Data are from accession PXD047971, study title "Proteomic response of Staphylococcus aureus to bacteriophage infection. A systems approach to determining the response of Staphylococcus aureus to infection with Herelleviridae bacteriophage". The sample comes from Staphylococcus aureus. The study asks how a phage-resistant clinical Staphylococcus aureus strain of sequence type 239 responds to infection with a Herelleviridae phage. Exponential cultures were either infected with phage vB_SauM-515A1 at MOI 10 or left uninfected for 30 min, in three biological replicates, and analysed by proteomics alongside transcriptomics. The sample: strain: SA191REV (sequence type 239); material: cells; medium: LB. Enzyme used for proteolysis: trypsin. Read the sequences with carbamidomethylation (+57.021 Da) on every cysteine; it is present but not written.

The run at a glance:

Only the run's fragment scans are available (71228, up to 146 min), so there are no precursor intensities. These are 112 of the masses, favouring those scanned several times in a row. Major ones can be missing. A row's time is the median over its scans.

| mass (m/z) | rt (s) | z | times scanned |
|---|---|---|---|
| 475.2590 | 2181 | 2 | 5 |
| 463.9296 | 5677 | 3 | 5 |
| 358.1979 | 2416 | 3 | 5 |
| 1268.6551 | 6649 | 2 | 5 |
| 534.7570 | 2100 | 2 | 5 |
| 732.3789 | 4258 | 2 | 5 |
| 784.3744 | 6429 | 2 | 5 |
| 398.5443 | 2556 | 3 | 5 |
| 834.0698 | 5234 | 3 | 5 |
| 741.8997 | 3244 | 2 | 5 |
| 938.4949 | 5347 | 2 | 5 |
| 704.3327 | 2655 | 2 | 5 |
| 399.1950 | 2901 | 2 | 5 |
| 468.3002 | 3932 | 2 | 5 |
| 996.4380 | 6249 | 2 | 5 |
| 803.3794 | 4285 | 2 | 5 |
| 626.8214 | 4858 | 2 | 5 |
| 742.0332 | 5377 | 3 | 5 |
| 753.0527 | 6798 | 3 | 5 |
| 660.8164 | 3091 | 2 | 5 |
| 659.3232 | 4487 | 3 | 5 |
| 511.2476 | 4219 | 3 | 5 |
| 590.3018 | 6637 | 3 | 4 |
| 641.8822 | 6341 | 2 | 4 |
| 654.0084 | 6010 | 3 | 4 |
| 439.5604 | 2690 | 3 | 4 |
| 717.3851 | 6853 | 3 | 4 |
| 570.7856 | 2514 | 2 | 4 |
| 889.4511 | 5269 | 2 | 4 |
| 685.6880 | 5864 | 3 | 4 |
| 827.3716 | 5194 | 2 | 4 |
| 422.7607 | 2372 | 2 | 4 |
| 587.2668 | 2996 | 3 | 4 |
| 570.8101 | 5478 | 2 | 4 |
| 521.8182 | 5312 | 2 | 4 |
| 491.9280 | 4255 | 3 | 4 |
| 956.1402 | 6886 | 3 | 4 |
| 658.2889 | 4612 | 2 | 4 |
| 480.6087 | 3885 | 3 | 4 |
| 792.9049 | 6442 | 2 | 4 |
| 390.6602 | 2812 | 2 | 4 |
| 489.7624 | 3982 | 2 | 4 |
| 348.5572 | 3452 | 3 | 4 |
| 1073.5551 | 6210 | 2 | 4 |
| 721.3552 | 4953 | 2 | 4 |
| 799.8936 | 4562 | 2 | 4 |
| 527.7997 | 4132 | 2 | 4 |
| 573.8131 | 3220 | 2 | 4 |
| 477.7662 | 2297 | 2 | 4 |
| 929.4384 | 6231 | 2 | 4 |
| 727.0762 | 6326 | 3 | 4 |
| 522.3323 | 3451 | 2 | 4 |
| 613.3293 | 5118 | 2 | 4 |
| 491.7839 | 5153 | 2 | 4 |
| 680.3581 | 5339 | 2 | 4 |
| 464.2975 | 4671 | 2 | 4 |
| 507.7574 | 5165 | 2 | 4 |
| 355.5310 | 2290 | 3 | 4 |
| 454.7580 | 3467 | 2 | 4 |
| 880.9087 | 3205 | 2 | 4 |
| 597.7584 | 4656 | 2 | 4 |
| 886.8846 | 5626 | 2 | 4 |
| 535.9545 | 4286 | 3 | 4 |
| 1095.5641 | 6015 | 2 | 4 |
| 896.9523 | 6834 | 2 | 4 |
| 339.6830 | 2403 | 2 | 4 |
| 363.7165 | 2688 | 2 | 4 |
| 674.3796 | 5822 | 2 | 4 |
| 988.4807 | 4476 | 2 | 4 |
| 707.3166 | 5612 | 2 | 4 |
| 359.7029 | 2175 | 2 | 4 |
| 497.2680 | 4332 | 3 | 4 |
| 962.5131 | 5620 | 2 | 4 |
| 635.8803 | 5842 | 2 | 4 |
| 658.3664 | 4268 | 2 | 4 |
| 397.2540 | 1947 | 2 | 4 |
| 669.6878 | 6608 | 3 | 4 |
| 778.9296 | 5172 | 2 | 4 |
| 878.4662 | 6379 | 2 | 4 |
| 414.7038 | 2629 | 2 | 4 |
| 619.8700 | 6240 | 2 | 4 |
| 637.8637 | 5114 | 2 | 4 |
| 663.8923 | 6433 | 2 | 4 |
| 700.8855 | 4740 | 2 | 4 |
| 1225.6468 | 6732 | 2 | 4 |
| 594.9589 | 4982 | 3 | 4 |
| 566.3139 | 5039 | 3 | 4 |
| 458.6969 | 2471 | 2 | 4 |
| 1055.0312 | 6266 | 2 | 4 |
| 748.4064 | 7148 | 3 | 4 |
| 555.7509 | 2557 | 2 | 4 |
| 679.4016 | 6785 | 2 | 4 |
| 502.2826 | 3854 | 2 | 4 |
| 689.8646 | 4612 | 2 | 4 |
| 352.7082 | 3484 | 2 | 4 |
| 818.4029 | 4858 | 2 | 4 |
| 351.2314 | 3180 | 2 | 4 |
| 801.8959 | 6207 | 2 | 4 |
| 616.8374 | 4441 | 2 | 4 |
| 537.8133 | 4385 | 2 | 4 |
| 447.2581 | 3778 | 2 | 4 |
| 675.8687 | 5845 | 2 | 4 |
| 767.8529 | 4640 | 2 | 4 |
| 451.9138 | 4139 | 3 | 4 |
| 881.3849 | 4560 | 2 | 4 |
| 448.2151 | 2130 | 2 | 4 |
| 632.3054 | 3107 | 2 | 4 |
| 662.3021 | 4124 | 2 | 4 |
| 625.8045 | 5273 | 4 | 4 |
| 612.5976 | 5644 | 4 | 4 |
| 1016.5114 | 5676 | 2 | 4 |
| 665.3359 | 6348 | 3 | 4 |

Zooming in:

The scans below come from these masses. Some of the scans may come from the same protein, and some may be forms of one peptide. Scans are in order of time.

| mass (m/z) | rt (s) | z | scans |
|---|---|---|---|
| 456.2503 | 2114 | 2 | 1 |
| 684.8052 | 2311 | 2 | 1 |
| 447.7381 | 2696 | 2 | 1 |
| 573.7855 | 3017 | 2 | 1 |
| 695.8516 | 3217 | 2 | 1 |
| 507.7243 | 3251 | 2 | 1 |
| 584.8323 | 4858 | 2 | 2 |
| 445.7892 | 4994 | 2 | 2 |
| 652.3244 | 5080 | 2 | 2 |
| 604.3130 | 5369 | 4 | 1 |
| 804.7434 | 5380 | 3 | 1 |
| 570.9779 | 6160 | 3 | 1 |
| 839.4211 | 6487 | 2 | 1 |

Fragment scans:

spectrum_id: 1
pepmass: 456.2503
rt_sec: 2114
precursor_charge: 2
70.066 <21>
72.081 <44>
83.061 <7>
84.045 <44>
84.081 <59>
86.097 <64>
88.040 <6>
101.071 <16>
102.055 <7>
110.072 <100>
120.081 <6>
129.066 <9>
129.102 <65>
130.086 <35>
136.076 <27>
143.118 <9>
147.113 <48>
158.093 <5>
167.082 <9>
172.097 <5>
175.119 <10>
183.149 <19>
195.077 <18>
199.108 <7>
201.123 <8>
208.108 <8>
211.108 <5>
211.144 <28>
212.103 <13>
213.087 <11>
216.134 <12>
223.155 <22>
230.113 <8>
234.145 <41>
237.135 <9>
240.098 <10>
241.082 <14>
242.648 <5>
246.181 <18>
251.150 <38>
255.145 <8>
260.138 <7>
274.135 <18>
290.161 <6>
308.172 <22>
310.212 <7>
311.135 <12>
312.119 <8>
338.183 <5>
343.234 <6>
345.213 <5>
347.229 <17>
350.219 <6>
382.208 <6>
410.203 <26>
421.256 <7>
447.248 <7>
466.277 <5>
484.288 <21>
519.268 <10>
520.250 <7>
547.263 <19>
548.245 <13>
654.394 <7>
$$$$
Hits:
#1 QEAVHLSK	very high
From: Pantothenate synthetase (panC, P65658)
Marked peaks:
| m/z | ion |
|---|---|
| 72.081 | imm. V |
| 84.045 | imm. E-H2O |
| 84.081 | imm. K-NH3 |
| 86.097 | imm. L/I |
| 101.071 | a1 |
| 102.055 | imm. E |
| 110.072 | imm. H |
| 129.102 | y1-H2O |
| 130.086 | y1-NH3 |
| 147.113 | y1 |
| 201.123 | internal LS |
| 216.134 | y2-H2O |
| 223.155 | internal HL-CO |
| 230.113 | a2 |
| 234.145 | y2 |
| 237.135 | internal VH |
| 240.098 | b2-H2O |
| 241.082 | b2-NH3 |
| 242.648 | y4^2+ |
| 251.150 | internal HL |
| 274.135 | b5-H2O^2+ |
| 308.172 | internal AVH |
| 311.135 | b3-H2O |
| 312.119 | b3-NH3 |
| 338.183 | internal HLS |
| 347.229 | y3 |
| 350.219 | internal VHL |
| 410.203 | b4-H2O |
| 421.256 | internal AVHL |
| 447.248 | precursor-H2O^2+ |
| 466.277 | y4-H2O |
| 484.288 | y4 |
| 547.263 | b5-H2O |
| 548.245 | b5-NH3 |
| 654.394 | y6 |

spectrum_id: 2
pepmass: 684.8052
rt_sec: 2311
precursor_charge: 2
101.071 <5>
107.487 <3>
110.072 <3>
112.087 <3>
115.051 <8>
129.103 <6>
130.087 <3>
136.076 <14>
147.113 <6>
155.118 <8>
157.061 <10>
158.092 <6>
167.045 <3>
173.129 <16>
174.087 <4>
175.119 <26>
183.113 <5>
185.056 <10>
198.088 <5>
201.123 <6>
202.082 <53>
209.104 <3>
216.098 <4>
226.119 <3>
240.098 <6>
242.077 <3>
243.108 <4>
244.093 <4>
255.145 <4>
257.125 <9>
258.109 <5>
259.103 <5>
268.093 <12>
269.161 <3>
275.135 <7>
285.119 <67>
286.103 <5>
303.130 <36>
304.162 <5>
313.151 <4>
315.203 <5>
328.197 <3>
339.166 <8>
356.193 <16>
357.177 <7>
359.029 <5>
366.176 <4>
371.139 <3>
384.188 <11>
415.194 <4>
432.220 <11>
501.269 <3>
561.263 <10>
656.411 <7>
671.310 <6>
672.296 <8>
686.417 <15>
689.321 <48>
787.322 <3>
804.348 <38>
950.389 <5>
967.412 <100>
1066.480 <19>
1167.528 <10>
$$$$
Hits:
#1 SNTVYDQEQER	very high
From: DUF4064 domain-containing protein (E1948_05305, A0AAE2ZXQ9)
Marked peaks:
| m/z | ion |
|---|---|
| 101.071 | imm. Q |
| 112.087 | imm. R-NH3 |
| 136.076 | imm. Y |
| 158.092 | y1-NH3 |
| 173.129 | internal TV-CO |
| 174.087 | a2 |
| 175.119 | y1 |
| 183.113 | internal TV-H2O |
| 185.056 | b2-NH3 |
| 198.088 | internal NT-H2O |
| 201.123 | internal TV |
| 202.082 | b2 |
| 216.098 | internal NT |
| 240.098 | internal QE-H2O |
| 244.093 | internal DQ |
| 258.109 | internal QE |
| 275.135 | a3 |
| 285.119 | b3-H2O |
| 286.103 | b3-NH3 |
| 303.130 | b3 |
| 304.162 | y2 |
| 384.188 | b4-H2O |
| 415.194 | y3-NH3 |
| 432.220 | y3 |
| 561.263 | y4 |
| 671.310 | y5-H2O |
| 672.296 | y5-NH3 |
| 689.321 | y5 |
| 787.322 | y6-NH3 |
| 804.348 | y6 |
| 950.389 | y7-NH3 |
| 967.412 | y7 |
| 1066.480 | y8 |
| 1167.528 | y9 |

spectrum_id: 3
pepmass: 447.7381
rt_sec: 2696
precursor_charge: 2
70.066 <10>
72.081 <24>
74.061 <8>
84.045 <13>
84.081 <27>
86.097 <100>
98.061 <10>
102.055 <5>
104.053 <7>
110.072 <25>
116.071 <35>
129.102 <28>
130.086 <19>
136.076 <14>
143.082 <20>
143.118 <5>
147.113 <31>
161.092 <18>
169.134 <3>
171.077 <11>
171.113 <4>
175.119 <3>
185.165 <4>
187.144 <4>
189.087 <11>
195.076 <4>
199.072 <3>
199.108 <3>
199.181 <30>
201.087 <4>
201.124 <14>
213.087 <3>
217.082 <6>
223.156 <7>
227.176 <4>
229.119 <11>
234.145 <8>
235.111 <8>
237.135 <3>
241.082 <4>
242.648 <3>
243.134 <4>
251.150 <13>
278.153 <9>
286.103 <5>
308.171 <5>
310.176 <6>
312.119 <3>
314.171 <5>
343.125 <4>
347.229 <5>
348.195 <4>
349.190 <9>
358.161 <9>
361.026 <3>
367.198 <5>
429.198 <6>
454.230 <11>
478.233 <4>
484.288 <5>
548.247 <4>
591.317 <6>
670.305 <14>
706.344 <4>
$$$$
Against scan 1, the neutral mass is about 17.02 Da lighter. Shared peaks include scan 1's y1, y2, y3, y4 and y4^2+.
Hits:
#1 (pyro)-QEAVHLSK	very high
From: Pantothenate synthetase (panC, P65658)
Marked peaks:
| m/z | ion |
|---|---|
| 72.081 | imm. V |
| 84.045 | a1 |
| 84.081 | imm. K-NH3 |
| 86.097 | imm. L/I |
| 102.055 | imm. E |
| 110.072 | imm. H |
| 129.102 | y1-H2O |
| 130.086 | y1-NH3 |
| 147.113 | y1 |
| 213.087 | a2 |
| 234.145 | y2 |
| 241.082 | b2 |
| 242.648 | y4^2+ |
| 308.171 | internal AVH |
| 312.119 | b3 |
| 347.229 | y3 |
| 484.288 | y4 |
| 548.247 | b5 |

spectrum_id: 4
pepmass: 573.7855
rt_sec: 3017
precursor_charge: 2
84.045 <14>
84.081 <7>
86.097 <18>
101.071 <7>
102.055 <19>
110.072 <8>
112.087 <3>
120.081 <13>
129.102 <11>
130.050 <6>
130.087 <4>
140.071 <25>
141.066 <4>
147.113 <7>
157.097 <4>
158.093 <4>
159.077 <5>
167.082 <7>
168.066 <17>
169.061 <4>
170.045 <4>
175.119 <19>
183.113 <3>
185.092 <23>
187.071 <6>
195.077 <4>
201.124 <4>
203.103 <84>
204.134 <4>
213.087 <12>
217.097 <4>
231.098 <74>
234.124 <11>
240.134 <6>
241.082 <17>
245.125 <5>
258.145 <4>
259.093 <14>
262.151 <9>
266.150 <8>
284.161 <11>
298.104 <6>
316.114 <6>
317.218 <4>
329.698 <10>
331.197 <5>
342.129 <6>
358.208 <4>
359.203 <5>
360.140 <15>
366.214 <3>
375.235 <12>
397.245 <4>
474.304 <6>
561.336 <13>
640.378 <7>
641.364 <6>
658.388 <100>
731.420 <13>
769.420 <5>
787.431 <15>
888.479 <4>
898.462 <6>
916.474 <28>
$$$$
Hits:
#1 TEEEPSVLSR	very high
From: DUF4064 domain-containing protein (E1948_05305, A0AAE2ZXQ9)
Marked peaks:
| m/z | ion |
|---|---|
| 84.045 | imm. E-H2O |
| 86.097 | imm. L/I |
| 102.055 | imm. E |
| 112.087 | imm. R-NH3 |
| 157.097 | internal PS-CO |
| 158.093 | y1-NH3 |
| 167.082 | internal PS-H2O |
| 175.119 | y1 |
| 183.113 | internal LS-H2O |
| 185.092 | internal PS |
| 201.124 | internal LS |
| 203.103 | a2 |
| 213.087 | b2-H2O |
| 231.098 | b2 |
| 241.082 | internal EE-H2O |
| 245.125 | y2-NH3 |
| 259.093 | internal EE |
| 262.151 | y2 |
| 266.150 | internal PSV-H2O |
| 284.161 | internal PSV |
| 329.698 | y6^2+ |
| 342.129 | b3-H2O |
| 358.208 | y3-NH3 |
| 360.140 | b3 |
| 375.235 | y3 |
| 397.245 | internal PSVL |
| 474.304 | y4 |
| 561.336 | y5 |
| 640.378 | y6-H2O |
| 641.364 | y6-NH3 |
| 658.388 | y6 |
| 769.420 | y7-H2O |
| 787.431 | y7 |
| 898.462 | y8-H2O |
| 916.474 | y8 |

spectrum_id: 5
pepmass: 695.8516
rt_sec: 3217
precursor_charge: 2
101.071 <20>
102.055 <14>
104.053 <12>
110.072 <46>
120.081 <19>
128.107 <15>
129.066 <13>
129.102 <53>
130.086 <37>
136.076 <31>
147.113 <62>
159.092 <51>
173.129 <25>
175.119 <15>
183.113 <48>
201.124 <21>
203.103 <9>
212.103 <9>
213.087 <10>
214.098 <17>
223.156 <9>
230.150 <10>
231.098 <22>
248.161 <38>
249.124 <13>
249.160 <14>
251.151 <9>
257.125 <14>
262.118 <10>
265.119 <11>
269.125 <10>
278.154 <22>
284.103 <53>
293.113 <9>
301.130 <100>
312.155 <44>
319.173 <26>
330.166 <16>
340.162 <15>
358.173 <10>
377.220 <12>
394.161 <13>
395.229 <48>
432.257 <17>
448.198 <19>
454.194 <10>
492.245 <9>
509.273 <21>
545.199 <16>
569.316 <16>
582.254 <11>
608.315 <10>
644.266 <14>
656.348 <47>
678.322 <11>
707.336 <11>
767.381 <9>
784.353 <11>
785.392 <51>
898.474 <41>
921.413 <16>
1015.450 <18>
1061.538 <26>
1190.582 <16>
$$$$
Hits:
#1 VTEYLESHISGR	very high
From: Pantothenate synthetase (panC, P65658)
Marked peaks:
| m/z | ion |
|---|---|
| 102.055 | imm. E |
| 110.072 | imm. H |
| 136.076 | imm. Y |
| 173.129 | a2 |
| 175.119 | y1 |
| 183.113 | b2-H2O |
| 201.124 | b2 |
| 312.155 | b3-H2O |
| 319.173 | y3 |
| 330.166 | b3 |
| 394.161 | internal TEY |
| 432.257 | y4 |
| 569.316 | y5 |
| 656.348 | y6 |
| 767.381 | y7-H2O |
| 785.392 | y7 |
| 898.474 | y8 |
| 1061.538 | y9 |
| 1190.582 | y10 |

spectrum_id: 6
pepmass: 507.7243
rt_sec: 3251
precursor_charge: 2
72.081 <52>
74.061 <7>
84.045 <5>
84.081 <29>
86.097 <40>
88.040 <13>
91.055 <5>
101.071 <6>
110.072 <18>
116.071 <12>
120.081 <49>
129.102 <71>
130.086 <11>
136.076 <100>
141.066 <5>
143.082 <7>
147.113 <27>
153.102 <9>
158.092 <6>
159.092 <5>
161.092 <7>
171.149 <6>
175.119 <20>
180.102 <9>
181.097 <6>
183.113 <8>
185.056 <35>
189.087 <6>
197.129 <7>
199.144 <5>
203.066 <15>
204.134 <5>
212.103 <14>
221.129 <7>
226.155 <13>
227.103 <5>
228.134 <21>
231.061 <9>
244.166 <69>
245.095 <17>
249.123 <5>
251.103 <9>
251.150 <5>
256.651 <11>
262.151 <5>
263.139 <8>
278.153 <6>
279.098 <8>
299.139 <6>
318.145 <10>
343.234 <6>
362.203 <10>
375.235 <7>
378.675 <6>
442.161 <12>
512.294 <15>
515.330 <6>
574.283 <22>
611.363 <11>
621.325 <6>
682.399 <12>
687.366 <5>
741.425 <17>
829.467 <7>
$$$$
Hits:
#1 DDYYDVPK	moderate
From: DUF4064 domain-containing protein (E1948_05305, A0AAE2ZXQ9), if the peptide is right
Marked peaks:
| m/z | ion |
|---|---|
| 72.081 | imm. V |
| 84.081 | imm. K-NH3 |
| 88.040 | a1 |
| 129.102 | y1-H2O |
| 130.086 | y1-NH3 |
| 136.076 | imm. Y |
| 147.113 | y1 |
| 203.066 | a2 |
| 226.155 | y2-H2O |
| 231.061 | b2 |
| 244.166 | y2 |
| 343.234 | y3 |
| 442.161 | internal DYY |
| 621.325 | y5 |

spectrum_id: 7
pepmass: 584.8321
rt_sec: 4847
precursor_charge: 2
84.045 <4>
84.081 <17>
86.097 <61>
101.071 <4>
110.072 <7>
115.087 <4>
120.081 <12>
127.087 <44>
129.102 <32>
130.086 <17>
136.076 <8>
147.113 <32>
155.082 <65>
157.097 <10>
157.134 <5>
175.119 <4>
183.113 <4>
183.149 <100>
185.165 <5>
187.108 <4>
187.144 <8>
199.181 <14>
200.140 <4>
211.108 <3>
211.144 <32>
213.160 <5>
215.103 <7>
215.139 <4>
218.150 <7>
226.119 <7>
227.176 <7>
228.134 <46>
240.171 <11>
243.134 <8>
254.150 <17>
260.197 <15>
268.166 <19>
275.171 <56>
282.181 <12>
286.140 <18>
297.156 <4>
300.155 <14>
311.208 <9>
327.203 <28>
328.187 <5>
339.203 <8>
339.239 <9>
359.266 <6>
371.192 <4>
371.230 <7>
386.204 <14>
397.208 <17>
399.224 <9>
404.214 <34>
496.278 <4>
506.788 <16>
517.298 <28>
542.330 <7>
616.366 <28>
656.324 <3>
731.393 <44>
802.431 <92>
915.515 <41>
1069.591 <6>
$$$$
Hits:
#1 VGPLADVLEGAK	very high
From: Pantothenate synthetase (panC, P65658)
Marked peaks:
| m/z | ion |
|---|---|
| 84.045 | imm. E-H2O |
| 84.081 | imm. K-NH3 |
| 86.097 | imm. L/I |
| 127.087 | internal GP-CO |
| 129.102 | a2 |
| 130.086 | y1-NH3 |
| 147.113 | y1 |
| 155.082 | internal GP |
| 157.097 | b2 |
| 183.149 | internal PL-CO |
| 185.165 | internal VL-CO |
| 187.108 | internal DV-CO |
| 200.140 | y2-H2O |
| 211.144 | internal PL |
| 213.160 | internal VL |
| 215.103 | internal DV |
| 215.139 | internal LE-CO |
| 218.150 | y2 |
| 243.134 | internal LE |
| 254.150 | b3 |
| 268.166 | internal GPL |
| 275.171 | y3 |
| 282.181 | internal PLA |
| 286.140 | internal ADV |
| 300.155 | internal LAD |
| 328.187 | internal DVL |
| 339.203 | internal GPLA |
| 371.192 | internal LEGA |
| 386.204 | y4-H2O |
| 397.208 | internal PLAD |
| 399.224 | internal LADV |
| 404.214 | y4 |
| 496.278 | internal PLADV |
| 506.788 | y10^2+ |
| 517.298 | y5 |
| 616.366 | y6 |
| 731.393 | y7 |
| 802.431 | y8 |
| 915.515 | y9 |
| 1069.591 | y11 |

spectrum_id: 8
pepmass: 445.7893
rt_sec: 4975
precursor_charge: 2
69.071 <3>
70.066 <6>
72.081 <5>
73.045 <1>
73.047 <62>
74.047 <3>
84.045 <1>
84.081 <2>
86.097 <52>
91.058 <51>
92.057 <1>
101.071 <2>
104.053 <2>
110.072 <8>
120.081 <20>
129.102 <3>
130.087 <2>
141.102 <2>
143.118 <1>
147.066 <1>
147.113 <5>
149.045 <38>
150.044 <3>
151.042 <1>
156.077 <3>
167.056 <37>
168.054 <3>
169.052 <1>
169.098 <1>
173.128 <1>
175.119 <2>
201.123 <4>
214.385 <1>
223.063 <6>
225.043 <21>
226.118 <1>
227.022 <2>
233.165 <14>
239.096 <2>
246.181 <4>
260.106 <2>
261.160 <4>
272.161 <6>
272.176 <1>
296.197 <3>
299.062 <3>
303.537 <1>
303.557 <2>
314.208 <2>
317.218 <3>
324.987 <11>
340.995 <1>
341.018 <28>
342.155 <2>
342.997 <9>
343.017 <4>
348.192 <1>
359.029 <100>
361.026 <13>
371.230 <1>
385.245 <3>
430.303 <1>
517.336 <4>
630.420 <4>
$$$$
Hits:
#1 IFISLAVK	very high
From: Pantothenate synthetase (panC, P65658)
Marked peaks:
| m/z | ion |
|---|---|
| 72.081 | imm. V |
| 84.081 | imm. K-NH3 |
| 86.097 | imm. L/I |
| 120.081 | imm. F |
| 129.102 | y1-H2O |
| 130.087 | y1-NH3 |
| 147.113 | y1 |
| 233.165 | a2 |
| 246.181 | y2 |
| 261.160 | b2 |
| 317.218 | y3 |
| 430.303 | y4 |
| 517.336 | y5 |
| 630.420 | y6 |

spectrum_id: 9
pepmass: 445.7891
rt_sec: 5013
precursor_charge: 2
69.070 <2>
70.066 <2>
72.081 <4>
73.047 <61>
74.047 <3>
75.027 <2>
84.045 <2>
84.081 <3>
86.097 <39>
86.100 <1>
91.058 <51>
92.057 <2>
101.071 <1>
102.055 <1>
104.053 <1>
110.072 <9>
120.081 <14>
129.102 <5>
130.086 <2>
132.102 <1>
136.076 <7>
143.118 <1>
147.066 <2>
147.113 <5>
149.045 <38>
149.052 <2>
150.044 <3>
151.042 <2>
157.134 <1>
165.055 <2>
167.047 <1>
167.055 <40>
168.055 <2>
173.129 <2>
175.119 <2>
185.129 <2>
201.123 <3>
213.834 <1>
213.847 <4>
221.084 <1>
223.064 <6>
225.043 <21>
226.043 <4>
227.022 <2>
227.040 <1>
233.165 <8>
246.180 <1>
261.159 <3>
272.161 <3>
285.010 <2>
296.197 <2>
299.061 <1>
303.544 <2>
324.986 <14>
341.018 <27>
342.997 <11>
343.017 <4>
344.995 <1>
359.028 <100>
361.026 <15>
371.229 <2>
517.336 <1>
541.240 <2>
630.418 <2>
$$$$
Same precursor as scan 8. The peaks in common include scan 8's b2, y1, y2, y5 and y6.
Hits:
#1 IFISLAVK	high
From: Pantothenate synthetase (panC, P65658)
Marked peaks:
| m/z | ion |
|---|---|
| 72.081 | imm. V |
| 84.081 | imm. K-NH3 |
| 86.097 | imm. L/I |
| 120.081 | imm. F |
| 129.102 | y1-H2O |
| 130.086 | y1-NH3 |
| 147.113 | y1 |
| 233.165 | a2 |
| 246.180 | y2 |
| 261.159 | b2 |
| 517.336 | y5 |
| 630.418 | y6 |

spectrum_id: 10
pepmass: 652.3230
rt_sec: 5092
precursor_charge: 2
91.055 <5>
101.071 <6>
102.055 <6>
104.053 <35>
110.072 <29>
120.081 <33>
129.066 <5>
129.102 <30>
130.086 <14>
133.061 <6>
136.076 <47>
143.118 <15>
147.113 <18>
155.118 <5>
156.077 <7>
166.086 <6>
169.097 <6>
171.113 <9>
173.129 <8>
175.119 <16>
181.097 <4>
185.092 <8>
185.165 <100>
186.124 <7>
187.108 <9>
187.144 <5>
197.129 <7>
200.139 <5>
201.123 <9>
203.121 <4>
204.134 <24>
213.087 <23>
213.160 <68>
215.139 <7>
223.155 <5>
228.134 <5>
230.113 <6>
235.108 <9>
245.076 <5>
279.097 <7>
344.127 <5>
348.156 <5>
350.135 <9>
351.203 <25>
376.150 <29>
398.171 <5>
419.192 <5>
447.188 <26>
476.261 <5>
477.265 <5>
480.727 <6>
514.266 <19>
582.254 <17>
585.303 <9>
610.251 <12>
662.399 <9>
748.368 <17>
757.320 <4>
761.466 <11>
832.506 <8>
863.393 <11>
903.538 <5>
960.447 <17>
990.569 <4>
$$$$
Hits:
#1 IVMPDYAYFGK	very high
From: Pantothenate synthetase (panC, P65658)
Marked peaks:
| m/z | ion |
|---|---|
| 104.053 | imm. M |
| 120.081 | imm. F |
| 129.102 | y1-H2O |
| 130.086 | y1-NH3 |
| 136.076 | imm. Y |
| 147.113 | y1 |
| 185.092 | internal PD-CO |
| 185.165 | a2 |
| 186.124 | y2-H2O |
| 187.108 | y2-NH3 |
| 204.134 | y2 |
| 213.087 | internal PD |
| 213.160 | b2 |
| 235.108 | internal YA |
| 279.097 | internal DY |
| 344.127 | internal MPD |
| 350.135 | internal DYA |
| 351.203 | y3 |
| 376.150 | internal PDY |
| 398.171 | internal YAY |
| 447.188 | internal PDYA |
| 480.727 | y8^2+ |
| 514.266 | y4 |
| 585.303 | y5 |
| 610.251 | internal PDYAY |
| 748.368 | y6 |
| 757.320 | internal PDYAYF |
| 863.393 | y7 |
| 960.447 | y8 |

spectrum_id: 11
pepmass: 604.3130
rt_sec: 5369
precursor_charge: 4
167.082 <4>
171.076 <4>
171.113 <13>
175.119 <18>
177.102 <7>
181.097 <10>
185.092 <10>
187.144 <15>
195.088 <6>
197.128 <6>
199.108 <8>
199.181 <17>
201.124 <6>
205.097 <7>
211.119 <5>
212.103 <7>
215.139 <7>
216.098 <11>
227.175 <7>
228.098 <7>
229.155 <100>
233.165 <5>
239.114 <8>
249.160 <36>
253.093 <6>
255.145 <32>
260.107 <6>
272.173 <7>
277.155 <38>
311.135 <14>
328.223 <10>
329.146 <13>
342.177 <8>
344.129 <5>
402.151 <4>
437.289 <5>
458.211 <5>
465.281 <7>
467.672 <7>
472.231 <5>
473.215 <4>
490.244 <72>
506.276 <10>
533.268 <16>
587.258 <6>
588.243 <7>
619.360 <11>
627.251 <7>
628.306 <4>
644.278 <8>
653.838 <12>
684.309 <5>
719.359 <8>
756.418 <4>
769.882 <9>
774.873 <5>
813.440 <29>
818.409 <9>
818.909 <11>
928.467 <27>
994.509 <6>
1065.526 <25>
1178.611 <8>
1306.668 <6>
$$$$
Hits:
#1 SGTTIGFIPTMGALHDGHLTMVR with an M+2 precursor	very high
From: Pantothenate synthetase (panC, P65658)
Marked peaks:
| m/z | ion |
|---|---|
| 175.119 | y1 |
| 228.098 | b3-H2O |
| 260.107 | internal MGA |
| 329.146 | b4-H2O |
| 506.276 | y4 |
| 533.268 | y9^2+ |
| 619.360 | y5 |
| 653.838 | y12^2+ |
| 719.359 | y13^2+ |
| 756.418 | y6 |
| 769.882 | y14^2+ |
| 813.440 | y7 |
| 818.409 | y15^2+ |
| 818.909 | y15^2+ isotope |
| 928.467 | y8 |
| 1065.526 | y9 |
| 1178.611 | y10 |
| 1306.668 | y12 |

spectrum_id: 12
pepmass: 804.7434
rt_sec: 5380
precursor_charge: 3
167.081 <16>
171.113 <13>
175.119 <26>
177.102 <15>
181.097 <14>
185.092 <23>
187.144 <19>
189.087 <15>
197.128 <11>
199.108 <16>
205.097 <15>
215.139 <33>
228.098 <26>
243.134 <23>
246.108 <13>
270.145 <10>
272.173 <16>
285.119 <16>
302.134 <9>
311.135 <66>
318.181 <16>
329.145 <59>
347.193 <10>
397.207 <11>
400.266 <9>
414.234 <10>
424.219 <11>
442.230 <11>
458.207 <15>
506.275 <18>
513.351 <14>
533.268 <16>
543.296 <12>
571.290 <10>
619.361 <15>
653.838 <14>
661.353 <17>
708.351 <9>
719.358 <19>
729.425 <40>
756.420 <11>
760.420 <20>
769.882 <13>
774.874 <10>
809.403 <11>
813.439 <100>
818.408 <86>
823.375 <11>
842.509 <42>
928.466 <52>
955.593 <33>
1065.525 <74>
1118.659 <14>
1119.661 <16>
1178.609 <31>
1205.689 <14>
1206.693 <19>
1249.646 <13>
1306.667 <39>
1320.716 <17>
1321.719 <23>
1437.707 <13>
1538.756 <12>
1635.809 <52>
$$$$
Hits:
#1 SGTTIGFIPTMGALHDGHLTMVR	very high
From: Pantothenate synthetase (panC, P65658)
Marked peaks:
| m/z | ion |
|---|---|
| 171.113 | internal IG |
| 175.119 | y1 |
| 177.102 | internal GF-CO |
| 181.097 | internal PT-H2O |
| 187.144 | internal TI-CO |
| 197.128 | internal TI-H2O |
| 199.108 | internal PT |
| 205.097 | internal GF |
| 215.139 | internal TI |
| 228.098 | b3-H2O |
| 246.108 | b3 |
| 318.181 | internal IGF |
| 329.145 | b4-H2O |
| 442.230 | b5-H2O |
| 458.207 | internal PTMGA |
| 506.275 | y4 |
| 533.268 | y9^2+ |
| 571.290 | internal PTMGAL |
| 619.361 | y5 |
| 653.838 | y12^2+ |
| 719.358 | y13^2+ |
| 756.420 | y6 |
| 769.882 | y14^2+ |
| 809.403 | y15-H2O^2+ |
| 813.439 | y7 |
| 818.408 | y15^2+ |
| 928.466 | y8 |
| 1065.525 | y9 |
| 1178.609 | y10 |
| 1249.646 | y11 |
| 1306.667 | y12 |
| 1437.707 | y13 |
| 1538.756 | y14 |
| 1635.809 | y15 |

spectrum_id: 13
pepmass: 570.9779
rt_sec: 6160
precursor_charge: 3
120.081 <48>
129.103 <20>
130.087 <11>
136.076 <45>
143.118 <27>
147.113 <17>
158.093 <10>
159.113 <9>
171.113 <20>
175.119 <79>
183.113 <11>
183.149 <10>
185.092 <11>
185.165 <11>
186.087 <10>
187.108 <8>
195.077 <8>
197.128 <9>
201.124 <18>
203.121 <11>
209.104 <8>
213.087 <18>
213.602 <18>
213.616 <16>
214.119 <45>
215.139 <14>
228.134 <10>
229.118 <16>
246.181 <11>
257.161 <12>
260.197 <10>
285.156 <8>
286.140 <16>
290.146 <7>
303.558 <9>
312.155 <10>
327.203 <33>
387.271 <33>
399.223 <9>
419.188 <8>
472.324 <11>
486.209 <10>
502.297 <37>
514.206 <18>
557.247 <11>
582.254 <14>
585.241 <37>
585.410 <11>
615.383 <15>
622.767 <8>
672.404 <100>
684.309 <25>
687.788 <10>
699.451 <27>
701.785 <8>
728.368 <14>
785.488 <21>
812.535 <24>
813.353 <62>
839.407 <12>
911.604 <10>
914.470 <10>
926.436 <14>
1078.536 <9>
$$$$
Hits:
#1 DFNHAVEIIGIDIVR	very high
From: Pantothenate synthetase (panC, P65658)
Marked peaks:
| m/z | ion |
|---|---|
| 120.081 | imm. F |
| 143.118 | internal AV-CO |
| 158.093 | y1-NH3 |
| 171.113 | internal AV |
| 175.119 | y1 |
| 201.124 | internal VE-CO |
| 209.104 | internal HA |
| 229.118 | internal VE |
| 257.161 | y2-NH3 |
| 286.140 | internal GID |
| 387.271 | y3 |
| 399.223 | internal IGID |
| 486.209 | a4 |
| 502.297 | y4 |
| 514.206 | b4 |
| 557.247 | a5 |
| 585.241 | b5 |
| 615.383 | y5 |
| 672.404 | y6 |
| 684.309 | b6 |
| 785.488 | y7 |
| 813.353 | b7 |
| 926.436 | b8 |
| 1078.536 | b10-H2O |

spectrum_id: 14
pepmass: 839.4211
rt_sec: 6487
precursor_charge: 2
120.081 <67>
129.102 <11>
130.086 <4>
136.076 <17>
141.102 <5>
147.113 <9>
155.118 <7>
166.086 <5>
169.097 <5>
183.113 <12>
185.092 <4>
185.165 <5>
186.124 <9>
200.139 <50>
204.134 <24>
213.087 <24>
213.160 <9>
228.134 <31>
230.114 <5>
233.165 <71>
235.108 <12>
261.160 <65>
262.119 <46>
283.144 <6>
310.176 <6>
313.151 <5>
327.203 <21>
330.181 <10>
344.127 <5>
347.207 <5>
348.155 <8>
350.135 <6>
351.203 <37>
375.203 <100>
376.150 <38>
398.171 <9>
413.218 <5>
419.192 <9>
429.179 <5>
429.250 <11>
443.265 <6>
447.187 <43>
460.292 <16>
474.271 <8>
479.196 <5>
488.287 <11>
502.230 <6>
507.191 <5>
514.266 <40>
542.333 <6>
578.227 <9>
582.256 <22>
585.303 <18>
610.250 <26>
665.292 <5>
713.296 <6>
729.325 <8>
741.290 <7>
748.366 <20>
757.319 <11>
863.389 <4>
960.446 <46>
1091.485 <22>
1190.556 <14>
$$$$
Compared with scan 10, the neutral mass is about 374.20 Da heavier. Shared peaks include that scan's y1, y2, y3, y4, y5, y6, y7 and y8.
Hits:
#1 LFNIVMPDYAYFGK	very high
From: Pantothenate synthetase (panC, P65658)
Marked peaks:
| m/z | ion |
|---|---|
| 120.081 | imm. F |
| 129.102 | y1-H2O |
| 130.086 | y1-NH3 |
| 136.076 | imm. Y |
| 147.113 | y1 |
| 185.092 | internal PD-CO |
| 185.165 | internal IV-CO |
| 186.124 | y2-H2O |
| 200.139 | internal NI-CO |
| 204.134 | y2 |
| 213.087 | internal PD |
| 213.160 | internal IV |
| 228.134 | internal NI |
| 233.165 | a2 |
| 235.108 | internal YA |
| 261.160 | b2 |
| 262.119 | internal FN |
| 327.203 | internal NIV |
| 344.127 | internal MPD |
| 347.207 | a3 |
| 350.135 | internal DYA |
| 351.203 | y3 |
| 375.203 | b3 |
| 376.150 | internal PDY |
| 398.171 | internal YAY |
| 447.187 | internal PDYA |
| 460.292 | a4 |
| 474.271 | internal FNIV |
| 488.287 | b4 |
| 507.191 | internal MPDY |
| 514.266 | y4 |
| 585.303 | y5 |
| 610.250 | internal PDYAY |
| 748.366 | y6 |
| 757.319 | internal PDYAYF |
| 863.389 | y7 |
| 960.446 | y8 |
| 1091.485 | y9 |
| 1190.556 | y10 |

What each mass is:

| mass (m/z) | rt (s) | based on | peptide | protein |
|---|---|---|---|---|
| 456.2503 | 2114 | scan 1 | QEAVHLSK | panC |
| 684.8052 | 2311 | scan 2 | SNTVYDQEQER | DUF4064 domain-containing protein (A0AAE2ZXQ9) |
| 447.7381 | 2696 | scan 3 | (pyro)-QEAVHLSK | panC |
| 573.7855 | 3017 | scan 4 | TEEEPSVLSR | DUF4064 domain-containing protein (A0AAE2ZXQ9) |
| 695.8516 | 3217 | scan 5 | VTEYLESHISGR | panC |
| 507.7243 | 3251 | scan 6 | DDYYDVPK (uncertain) | DUF4064 domain-containing protein (A0AAE2ZXQ9), if the peptide is right |
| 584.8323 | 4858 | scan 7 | VGPLADVLEGAK | panC |
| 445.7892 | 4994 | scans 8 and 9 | IFISLAVK | panC |
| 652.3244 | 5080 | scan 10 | IVMPDYAYFGK | panC |
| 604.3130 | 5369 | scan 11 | SGTTIGFIPTMGALHDGHLTMVR with an M+2 precursor | panC |
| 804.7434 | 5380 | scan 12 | SGTTIGFIPTMGALHDGHLTMVR | panC |
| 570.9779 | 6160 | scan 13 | DFNHAVEIIGIDIVR | panC |
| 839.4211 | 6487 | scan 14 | LFNIVMPDYAYFGK | panC |

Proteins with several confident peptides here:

- Scans 1, 3, 5, 7, 8, 9, 10, 11, 12, 13 and 14: 8 peptides of Pantothenate synthetase (panC, P65658). These scans cover residues 21-43, 110-121, 136-149, 164-178, 198-205, 228-239 and 261-268 of its 283 residues.
- Scans 2 and 4: 2 peptides of DUF4064 domain-containing protein (E1948_05305, A0AAE2ZXQ9). These scans cover residues 198-208 and 229-238 of its 339 residues. Scan 6 may belong here too.